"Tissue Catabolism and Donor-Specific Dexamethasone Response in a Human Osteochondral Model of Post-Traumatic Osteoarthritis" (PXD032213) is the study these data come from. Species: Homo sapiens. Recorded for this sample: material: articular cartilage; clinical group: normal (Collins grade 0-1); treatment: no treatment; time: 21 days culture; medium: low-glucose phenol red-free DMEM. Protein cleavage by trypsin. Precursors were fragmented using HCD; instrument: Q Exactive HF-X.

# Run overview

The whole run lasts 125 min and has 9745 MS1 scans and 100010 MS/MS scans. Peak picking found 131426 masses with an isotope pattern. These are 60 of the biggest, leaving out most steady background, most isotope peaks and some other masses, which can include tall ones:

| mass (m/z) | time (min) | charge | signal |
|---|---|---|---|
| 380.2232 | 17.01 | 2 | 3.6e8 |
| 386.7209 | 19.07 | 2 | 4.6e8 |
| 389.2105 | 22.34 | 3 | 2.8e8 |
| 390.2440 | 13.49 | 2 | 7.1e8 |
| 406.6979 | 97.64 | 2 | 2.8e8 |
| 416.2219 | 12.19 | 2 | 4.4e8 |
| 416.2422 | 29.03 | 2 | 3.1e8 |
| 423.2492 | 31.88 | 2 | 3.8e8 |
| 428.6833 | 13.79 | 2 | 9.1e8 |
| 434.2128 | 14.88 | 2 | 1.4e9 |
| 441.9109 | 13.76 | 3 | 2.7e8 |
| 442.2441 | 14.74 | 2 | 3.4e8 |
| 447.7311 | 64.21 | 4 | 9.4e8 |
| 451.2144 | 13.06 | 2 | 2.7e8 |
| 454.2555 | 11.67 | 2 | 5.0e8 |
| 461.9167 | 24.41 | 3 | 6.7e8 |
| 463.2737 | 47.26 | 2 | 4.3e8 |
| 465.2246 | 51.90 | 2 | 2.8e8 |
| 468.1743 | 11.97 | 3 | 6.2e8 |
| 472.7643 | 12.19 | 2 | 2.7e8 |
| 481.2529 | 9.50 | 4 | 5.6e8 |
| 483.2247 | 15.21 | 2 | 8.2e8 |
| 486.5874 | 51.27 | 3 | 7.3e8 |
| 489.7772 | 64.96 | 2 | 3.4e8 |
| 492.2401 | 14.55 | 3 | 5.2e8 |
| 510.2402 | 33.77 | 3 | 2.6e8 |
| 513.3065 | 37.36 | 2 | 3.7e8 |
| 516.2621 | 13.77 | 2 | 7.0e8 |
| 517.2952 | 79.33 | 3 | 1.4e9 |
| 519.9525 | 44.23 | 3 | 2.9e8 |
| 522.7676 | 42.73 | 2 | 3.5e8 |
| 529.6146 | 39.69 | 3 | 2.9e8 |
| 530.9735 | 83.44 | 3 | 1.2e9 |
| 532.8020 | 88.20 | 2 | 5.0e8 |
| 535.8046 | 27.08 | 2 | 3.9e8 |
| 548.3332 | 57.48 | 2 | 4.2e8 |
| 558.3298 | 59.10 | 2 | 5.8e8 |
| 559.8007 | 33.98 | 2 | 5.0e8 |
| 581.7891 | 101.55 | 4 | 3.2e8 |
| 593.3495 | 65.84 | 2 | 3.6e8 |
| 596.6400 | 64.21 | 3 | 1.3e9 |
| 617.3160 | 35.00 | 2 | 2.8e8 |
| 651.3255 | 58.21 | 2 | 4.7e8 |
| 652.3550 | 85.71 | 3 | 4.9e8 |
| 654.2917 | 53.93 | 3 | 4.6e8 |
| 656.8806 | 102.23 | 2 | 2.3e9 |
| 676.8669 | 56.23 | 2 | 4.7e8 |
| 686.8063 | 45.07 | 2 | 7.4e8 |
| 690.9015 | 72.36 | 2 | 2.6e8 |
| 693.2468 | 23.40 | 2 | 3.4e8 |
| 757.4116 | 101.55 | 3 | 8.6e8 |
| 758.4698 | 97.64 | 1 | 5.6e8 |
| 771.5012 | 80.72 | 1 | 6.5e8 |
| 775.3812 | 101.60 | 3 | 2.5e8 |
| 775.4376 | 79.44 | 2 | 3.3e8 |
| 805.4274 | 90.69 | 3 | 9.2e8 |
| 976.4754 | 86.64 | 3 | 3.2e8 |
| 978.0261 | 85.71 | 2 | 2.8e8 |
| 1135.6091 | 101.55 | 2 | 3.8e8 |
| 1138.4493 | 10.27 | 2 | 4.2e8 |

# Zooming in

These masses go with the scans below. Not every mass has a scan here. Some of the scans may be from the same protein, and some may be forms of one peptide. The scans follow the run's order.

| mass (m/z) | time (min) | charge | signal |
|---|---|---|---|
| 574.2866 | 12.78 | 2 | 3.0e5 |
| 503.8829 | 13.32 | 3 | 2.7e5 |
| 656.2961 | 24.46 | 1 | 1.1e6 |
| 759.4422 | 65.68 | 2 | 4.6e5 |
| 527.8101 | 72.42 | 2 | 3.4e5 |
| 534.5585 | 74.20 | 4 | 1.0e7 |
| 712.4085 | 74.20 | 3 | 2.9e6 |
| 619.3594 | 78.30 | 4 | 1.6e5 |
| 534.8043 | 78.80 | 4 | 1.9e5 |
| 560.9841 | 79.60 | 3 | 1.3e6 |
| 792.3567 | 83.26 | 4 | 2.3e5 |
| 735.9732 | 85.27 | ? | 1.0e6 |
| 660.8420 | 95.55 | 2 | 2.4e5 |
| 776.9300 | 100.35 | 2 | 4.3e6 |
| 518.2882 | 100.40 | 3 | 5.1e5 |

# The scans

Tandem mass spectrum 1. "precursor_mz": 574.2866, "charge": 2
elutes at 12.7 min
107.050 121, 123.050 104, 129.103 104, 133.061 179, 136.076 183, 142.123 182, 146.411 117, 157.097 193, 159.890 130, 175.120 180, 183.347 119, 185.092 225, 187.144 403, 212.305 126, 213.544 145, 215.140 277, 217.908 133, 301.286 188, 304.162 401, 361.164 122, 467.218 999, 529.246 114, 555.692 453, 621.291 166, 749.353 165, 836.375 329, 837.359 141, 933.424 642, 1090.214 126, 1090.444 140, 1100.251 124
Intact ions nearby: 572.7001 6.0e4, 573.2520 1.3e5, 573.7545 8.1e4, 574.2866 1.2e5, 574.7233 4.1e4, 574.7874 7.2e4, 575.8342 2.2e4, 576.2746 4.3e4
Fragment annotation: 175.120 (y1); 304.162 (y2); 621.291 (y5); 749.353 (y6); 836.375 (y7); 933.424 (y8); 467.218 (y8^2); 215.140 (b2); 187.144 (a2); 157.097 (int PS-CO); 185.092 (int PS)
Peptide candidates:
- ITPSQTTDER (0.99)
Source protein: Collagen alpha-1(IX) chain (COL9A1, P20849)

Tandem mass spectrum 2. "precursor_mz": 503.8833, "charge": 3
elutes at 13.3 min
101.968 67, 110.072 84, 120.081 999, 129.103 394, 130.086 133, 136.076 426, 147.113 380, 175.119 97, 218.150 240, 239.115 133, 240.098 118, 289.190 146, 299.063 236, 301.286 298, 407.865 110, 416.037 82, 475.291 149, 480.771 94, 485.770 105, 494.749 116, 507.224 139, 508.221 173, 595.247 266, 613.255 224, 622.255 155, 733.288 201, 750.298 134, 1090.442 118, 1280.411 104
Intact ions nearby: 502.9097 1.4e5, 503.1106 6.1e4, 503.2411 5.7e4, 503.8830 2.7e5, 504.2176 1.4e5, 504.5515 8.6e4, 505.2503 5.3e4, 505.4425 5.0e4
Fragment annotation: 147.113 (y1); 218.150 (y2); 507.224 (y4); 622.255 (y5); 750.298 (y6); 613.255 (b6); 129.103 (y1-H2O); 130.086 (y1-NH3); 733.288 (y6-NH3); 508.221 (b5-H2O); 595.247 (b6-H2O); 239.115 (a2); 110.072 (immonium H); 120.081 (immonium F)
Peptide candidates:
- HEGTTSFQDC(cam)EAK (0.99)
Source protein: Signal peptide, CUB and EGF-like domain-containing protein 1 (SCUBE1, Q8IWY4)

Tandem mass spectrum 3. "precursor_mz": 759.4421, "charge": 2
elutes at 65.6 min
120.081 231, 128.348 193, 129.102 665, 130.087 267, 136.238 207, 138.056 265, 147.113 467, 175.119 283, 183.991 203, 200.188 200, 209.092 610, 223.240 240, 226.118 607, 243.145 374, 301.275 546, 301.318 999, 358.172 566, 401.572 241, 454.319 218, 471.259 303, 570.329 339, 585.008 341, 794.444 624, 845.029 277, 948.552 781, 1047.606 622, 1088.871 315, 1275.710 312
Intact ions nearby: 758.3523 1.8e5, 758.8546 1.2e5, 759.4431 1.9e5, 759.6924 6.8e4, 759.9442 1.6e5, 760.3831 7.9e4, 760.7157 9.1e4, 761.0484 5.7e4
Fragment annotation: 147.113 (y1); 948.552 (y9); 1047.606 (y10); 1275.710 (y12); 243.145 (b2); 358.172 (b3); 471.259 (b4); 570.329 (b5); 129.102 (y1-H2O); 130.087 (y1-NH3); 226.118 (b2-NH3); 120.081 (immonium F)
Peptide candidates:
- NKDIVTVANAVFVK (0.90)
Source protein: Glia-derived nexin (SERPINE2, P07093)

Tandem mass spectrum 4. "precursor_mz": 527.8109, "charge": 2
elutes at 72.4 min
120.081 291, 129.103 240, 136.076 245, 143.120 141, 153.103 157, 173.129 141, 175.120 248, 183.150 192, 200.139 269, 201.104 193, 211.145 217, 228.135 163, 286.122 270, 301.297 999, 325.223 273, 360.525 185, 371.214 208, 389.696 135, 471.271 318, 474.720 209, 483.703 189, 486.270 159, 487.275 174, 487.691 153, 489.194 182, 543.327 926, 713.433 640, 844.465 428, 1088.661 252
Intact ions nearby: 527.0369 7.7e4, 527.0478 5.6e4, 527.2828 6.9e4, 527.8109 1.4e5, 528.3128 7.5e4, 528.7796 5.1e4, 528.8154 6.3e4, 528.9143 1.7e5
Fragment annotation: 175.120 (y1); 543.327 (y5); 713.433 (y7); 471.271 (y9^2); 211.145 (b2); 183.150 (a2); 286.122 (int PMG)
Peptide candidates:
- LPMGLPTGLR (0.99)
Source protein: Podocan-like protein 1 (PODNL1, Q6PEZ8)

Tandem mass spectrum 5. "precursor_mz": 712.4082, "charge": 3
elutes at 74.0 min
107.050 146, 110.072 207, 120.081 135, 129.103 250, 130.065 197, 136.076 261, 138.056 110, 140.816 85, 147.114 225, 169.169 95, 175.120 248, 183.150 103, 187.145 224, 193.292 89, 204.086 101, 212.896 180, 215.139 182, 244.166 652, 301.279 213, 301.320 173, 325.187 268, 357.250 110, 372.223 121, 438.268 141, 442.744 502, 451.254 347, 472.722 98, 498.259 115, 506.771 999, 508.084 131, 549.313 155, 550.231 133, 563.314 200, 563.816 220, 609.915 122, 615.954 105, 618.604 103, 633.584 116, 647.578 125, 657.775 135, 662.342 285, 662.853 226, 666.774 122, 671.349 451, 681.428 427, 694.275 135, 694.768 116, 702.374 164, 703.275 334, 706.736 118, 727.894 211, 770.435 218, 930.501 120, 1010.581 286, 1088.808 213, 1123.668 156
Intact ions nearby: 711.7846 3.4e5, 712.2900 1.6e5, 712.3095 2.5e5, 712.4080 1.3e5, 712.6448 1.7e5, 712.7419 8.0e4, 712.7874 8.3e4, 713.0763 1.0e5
Fragment annotation: 147.114 (y1); 244.166 (y2); 357.250 (y3); 681.428 (y6); 1010.581 (y9); 1123.668 (y10); 770.435 (b6); 442.744 (b7^2); 506.771 (b8^2); 563.314 (b9^2); 671.349 (b11^2); 727.894 (b12^2); 129.103 (y1-H2O); 498.259 (b8-NH3^2); 662.342 (b11-H2O^2); 706.736 (precursor-NH3^3); 325.187 (int PLN); 110.072 (immonium H); 136.076 (immonium Y); 563.816 (b9^2 iso1)
Peptide candidates:
- RLYLSHNQLSEIPLNLPK (0.99)
Source protein: Asporin (ASPN, Q9BXN1)

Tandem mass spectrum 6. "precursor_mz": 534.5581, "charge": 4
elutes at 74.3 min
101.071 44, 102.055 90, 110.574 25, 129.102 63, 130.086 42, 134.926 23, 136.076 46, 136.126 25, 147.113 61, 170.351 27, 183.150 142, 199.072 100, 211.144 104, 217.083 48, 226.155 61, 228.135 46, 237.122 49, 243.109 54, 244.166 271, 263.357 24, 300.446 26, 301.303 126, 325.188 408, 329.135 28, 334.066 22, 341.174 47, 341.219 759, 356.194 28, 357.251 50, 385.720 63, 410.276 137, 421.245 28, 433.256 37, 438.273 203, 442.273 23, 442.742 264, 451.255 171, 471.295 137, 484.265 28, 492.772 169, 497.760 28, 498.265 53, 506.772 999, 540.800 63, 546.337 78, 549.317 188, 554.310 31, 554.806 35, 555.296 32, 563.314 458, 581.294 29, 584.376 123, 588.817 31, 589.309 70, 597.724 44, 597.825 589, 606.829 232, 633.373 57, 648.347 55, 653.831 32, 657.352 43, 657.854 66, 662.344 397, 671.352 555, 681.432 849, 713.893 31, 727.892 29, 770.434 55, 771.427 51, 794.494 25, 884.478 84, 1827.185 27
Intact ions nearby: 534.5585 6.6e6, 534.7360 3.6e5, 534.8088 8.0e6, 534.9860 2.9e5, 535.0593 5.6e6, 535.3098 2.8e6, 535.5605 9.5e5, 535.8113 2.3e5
Same neutral mass as scan 5, in a different charge state and at about the same time. Recurring here: that scan's b8^2, b9^2, b11^2, b12^2, y1, y2, y3 and y6.
Fragment annotation: 147.113 (y1); 244.166 (y2); 357.251 (y3); 471.295 (y4); 584.376 (y5); 681.432 (y6); 341.219 (y6^2); 433.256 (b3); 546.337 (b4); 633.373 (b5); 770.434 (b6); 385.720 (b6^2); 884.478 (b7); 442.742 (b7^2); 506.772 (b8^2); 563.314 (b9^2); 606.829 (b10^2); 671.352 (b11^2); 727.892 (b12^2); 129.102 (y1-H2O); 130.086 (y1-NH3); 226.155 (y2-H2O); 554.310 (b9-H2O^2); 597.825 (b10-H2O^2); 662.344 (b11-H2O^2); 183.150 (int IP-CO); 199.072 (int SE-H2O); 211.144 (int IP); 217.083 (int SE); 228.135 (int LN); 243.109 (int NQ); 325.188 (int PLN); 356.194 (int NQL); 438.273 (int IPLN); 101.071 (immonium Q); 102.055 (immonium E); 136.076 (immonium Y); 554.806 (b9-H2O^2 iso1)
Peptide candidates:
- RLYLSHNQLSEIPLNLPK (0.99)
Source protein: Asporin (ASPN, Q9BXN1)

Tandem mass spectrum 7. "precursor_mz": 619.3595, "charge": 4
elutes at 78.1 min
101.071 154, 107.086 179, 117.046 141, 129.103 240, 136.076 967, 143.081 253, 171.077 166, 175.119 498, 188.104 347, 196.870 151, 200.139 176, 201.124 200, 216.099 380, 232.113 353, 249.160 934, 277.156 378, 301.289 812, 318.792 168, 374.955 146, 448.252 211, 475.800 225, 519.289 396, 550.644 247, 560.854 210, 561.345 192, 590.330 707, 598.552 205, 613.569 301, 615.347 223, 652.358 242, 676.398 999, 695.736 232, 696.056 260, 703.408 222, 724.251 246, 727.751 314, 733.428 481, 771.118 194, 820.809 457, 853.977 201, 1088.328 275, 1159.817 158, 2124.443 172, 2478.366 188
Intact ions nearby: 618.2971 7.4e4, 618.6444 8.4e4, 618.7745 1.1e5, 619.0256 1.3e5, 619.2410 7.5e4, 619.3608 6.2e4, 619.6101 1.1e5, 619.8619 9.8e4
Fragment annotation: 175.119 (y1); 475.800 (y9^2); 560.854 (y11^2); 676.398 (y14^2); 853.977 (y17^2); 615.347 (y18^3); 695.736 (y20^3); 733.428 (y21^3); 771.118 (y22^3); 277.156 (b2); 249.160 (a2); 101.071 (immonium Q); 136.076 (immonium Y)
Peptide candidates:
- YLLLQHNQLGSSGLPAGALRPLR (0.90)
Source protein: Podocan-like protein 1 (PODNL1, Q6PEZ8)

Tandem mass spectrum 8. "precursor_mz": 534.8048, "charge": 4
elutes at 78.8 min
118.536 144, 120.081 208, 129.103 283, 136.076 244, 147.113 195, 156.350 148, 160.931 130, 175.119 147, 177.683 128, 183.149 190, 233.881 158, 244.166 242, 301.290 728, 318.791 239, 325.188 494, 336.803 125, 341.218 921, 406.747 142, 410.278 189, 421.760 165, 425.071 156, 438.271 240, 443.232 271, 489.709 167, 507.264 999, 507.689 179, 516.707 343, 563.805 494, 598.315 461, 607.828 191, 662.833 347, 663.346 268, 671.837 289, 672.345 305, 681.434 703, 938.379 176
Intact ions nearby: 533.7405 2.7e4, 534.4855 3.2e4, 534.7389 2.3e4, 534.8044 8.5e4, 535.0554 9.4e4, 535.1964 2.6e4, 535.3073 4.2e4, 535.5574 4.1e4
Relative to scan 6, this peptide measures about 0.99 Da heavier. Recurring here: scan 6's y1, y2, y6 and y6^2. Moved by the same mass, divided by the ion's charge: scan 6's b7^2 to 443.232, b8^2 to 507.264, b9^2 to 563.805, b11^2 to 671.837.
Fragment annotation: 147.113 (y1); 244.166 (y2); 681.434 (y6); 341.218 (y6^2); 443.232 (b7^2); 507.264 (b8^2); 563.805 (b9^2); 671.837 (b11^2); 129.103 (y1-H2O); 598.315 (b10-H2O^2); 662.833 (b11-H2O^2); 325.188 (int PLN); 438.271 (int IPLN); 136.076 (immonium Y)
Peptide candidates:
- RLYLSHN(deam)QLSEIPLNLPK (0.75)
Source protein: Asporin (ASPN, Q9BXN1), if the peptide is right

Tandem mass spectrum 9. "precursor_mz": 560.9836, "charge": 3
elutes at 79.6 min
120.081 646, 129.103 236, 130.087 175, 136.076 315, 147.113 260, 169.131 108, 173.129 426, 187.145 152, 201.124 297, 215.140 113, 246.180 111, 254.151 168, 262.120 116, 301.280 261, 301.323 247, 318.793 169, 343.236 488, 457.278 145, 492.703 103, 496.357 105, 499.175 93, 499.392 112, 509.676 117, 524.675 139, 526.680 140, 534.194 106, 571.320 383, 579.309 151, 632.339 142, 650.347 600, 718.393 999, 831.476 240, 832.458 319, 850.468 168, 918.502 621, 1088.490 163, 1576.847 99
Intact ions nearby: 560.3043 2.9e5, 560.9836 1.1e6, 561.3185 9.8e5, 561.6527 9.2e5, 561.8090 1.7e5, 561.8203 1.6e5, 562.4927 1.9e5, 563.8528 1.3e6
Fragment annotation: 147.113 (y1); 246.180 (y2); 343.236 (y3); 457.278 (y4); 571.320 (y5); 718.393 (y6); 831.476 (y7); 918.502 (y8); 579.309 (b5); 650.347 (b6); 850.468 (b8); 129.103 (y1-H2O); 130.087 (y1-NH3); 632.339 (b6-H2O); 832.458 (b8-H2O); 173.129 (int SL-CO); 201.124 (int SL); 262.120 (int FN); 120.081 (immonium F); 136.076 (immonium Y)
Peptide candidates:
- KSLYSAISLFNNPVK (0.99)
Source protein: Asporin (ASPN, Q9BXN1)

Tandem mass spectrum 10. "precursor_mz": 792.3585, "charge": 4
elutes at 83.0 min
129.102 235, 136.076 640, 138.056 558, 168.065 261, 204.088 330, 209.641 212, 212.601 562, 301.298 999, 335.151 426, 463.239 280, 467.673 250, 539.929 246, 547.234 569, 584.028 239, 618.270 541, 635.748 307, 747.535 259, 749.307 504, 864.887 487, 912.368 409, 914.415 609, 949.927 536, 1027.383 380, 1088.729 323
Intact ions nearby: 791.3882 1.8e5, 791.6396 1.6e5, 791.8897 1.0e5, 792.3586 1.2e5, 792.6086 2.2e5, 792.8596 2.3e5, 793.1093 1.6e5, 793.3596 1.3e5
Fragment annotation: 335.151 (y2); 547.234 (y4); 618.270 (y5); 749.307 (y6); 912.368 (y7); 1027.383 (y8); 864.887 (b15^2); 914.415 (b16^2); 949.927 (b17^2); 136.076 (immonium Y)
Peptide candidates:
- KLC(cam)ADQEC(cam)SHPISMAVALQDYMAPDC(cam)R (0.90)
Source protein: Melanoma-derived growth regulatory protein (MIA, Q16674)

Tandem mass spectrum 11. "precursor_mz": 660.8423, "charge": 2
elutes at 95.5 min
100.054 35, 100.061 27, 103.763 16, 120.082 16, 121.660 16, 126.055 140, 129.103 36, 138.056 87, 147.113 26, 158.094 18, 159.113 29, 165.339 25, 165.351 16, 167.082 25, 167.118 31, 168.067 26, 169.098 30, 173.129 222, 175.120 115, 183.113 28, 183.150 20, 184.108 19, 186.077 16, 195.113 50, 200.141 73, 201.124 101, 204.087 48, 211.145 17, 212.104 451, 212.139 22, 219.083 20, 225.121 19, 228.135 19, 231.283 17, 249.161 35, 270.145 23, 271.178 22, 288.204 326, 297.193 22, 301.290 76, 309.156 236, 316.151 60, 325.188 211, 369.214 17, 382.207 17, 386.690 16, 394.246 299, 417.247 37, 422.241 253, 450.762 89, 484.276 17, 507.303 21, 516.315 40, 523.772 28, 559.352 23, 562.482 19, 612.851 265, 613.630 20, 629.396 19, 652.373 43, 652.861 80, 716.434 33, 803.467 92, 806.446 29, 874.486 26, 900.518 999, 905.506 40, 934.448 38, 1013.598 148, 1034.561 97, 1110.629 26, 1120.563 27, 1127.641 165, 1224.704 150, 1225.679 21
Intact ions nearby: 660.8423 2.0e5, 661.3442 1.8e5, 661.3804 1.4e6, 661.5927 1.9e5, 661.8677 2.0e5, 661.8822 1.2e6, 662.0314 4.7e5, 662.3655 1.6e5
Fragment annotation: 147.113 (y1); 559.352 (y5); 874.486 (y8); 1120.563 (y10); 201.124 (b2); 316.151 (b3); 129.103 (y1-H2O); 183.113 (b2-H2O); 173.129 (a2)
Peptide candidates:
- SLDMDSIIAEVK (0.45)
Source protein: Keratin, type II cytoskeletal 8 (KRT8, P05787) (or a close relative), if the peptide is right

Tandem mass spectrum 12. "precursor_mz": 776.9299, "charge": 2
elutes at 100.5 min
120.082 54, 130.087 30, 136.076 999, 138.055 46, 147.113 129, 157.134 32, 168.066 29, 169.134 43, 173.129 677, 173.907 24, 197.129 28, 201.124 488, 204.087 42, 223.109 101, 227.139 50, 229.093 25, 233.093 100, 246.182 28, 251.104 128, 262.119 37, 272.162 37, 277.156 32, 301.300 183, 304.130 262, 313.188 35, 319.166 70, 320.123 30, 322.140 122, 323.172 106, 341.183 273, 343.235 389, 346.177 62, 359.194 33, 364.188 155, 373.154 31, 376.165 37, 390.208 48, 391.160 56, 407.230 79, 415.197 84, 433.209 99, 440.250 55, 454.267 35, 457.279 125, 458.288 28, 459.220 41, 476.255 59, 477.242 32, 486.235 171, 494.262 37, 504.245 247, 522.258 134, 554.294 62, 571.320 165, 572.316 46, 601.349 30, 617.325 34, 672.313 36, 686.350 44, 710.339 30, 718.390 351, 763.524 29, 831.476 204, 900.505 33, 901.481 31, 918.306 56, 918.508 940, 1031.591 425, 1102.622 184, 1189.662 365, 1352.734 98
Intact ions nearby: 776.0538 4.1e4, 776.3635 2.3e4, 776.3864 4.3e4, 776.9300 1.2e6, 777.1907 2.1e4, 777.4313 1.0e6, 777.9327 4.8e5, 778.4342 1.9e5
Against scan 9, this peptide measures about 128.08 Da lighter. Recurring here: scan 9's y1, y2, y3, y4, y5, y6, y7 and y8. Shifted by that mass: scan 9's b6 to 522.258 (b5 here).
Fragment annotation: 147.113 (y1); 246.182 (y2); 343.235 (y3); 457.279 (y4); 571.320 (y5); 718.390 (y6); 831.476 (y7); 918.508 (y8); 1031.591 (y9); 1102.622 (y10); 1189.662 (y11); 1352.734 (y12); 201.124 (b2); 364.188 (b3); 522.258 (b5); 130.087 (y1-NH3); 440.250 (y4-NH3); 554.294 (y5-NH3); 900.505 (y8-H2O); 901.481 (y8-NH3); 346.177 (b3-H2O); 433.209 (b4-H2O); 504.245 (b5-H2O); 617.325 (b6-H2O); 173.129 (a2); 494.262 (a5); 169.134 (int PV-CO); 197.129 (int PV); 223.109 (int YS-CO); 229.093 (int NN); 233.093 (int YS-H2O); 251.104 (int YS); 262.119 (int FN); 272.162 (int SAI); 277.156 (int LY); 304.130 (int YSA-H2O); 322.140 (int YSA); 359.194 (int SAIS); 376.165 (int FNN); 120.082 (immonium F); 136.076 (immonium Y)
Peptide candidates:
- SLYSAISLFNNPVK (0.99)
Source protein: Asporin (ASPN, Q9BXN1)

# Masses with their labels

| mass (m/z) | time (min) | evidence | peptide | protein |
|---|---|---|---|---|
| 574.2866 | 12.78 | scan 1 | ITPSQTTDER | COL9A1 |
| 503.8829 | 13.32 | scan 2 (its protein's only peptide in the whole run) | HEGTTSFQDC(cam)EAK | SCUBE1 (rests on one peptide) |
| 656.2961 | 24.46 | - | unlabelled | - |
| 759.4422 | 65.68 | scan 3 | NKDIVTVANAVFVK | SERPINE2 |
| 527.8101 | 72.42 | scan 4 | LPMGLPTGLR | PODNL1 |
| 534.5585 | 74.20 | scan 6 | RLYLSHNQLSEIPLNLPK | ASPN |
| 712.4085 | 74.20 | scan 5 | RLYLSHNQLSEIPLNLPK | ASPN |
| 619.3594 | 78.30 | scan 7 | YLLLQHNQLGSSGLPAGALRPLR | PODNL1 |
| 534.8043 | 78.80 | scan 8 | RLYLSHN(deam)QLSEIPLNLPK (uncertain) | ASPN, if the peptide is right |
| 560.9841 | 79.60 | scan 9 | KSLYSAISLFNNPVK | ASPN |
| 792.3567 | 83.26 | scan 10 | KLC(cam)ADQEC(cam)SHPISMAVALQDYMAPDC(cam)R | MIA |
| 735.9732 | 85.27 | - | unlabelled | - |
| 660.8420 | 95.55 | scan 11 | SLDMDSIIAEVK (only a guess) | KRT8 (or a close relative), if the peptide is right |
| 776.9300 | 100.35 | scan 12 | SLYSAISLFNNPVK | ASPN |
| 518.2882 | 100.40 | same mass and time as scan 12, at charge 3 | SLYSAISLFNNPVK | ASPN |

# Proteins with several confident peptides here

- Scans 4 and 7: 2 peptides of Podocan-like protein 1 (PODNL1, Q6PEZ8). These scans cover residues 315-337 and 423-432 of its 512 residues.
- Scans 5, 6, 9 and 12: 3 peptides of Asporin (ASPN, Q9BXN1). These scans cover residues 154-171 and 341-355 of its 380 residues. Scan 8 may belong here too.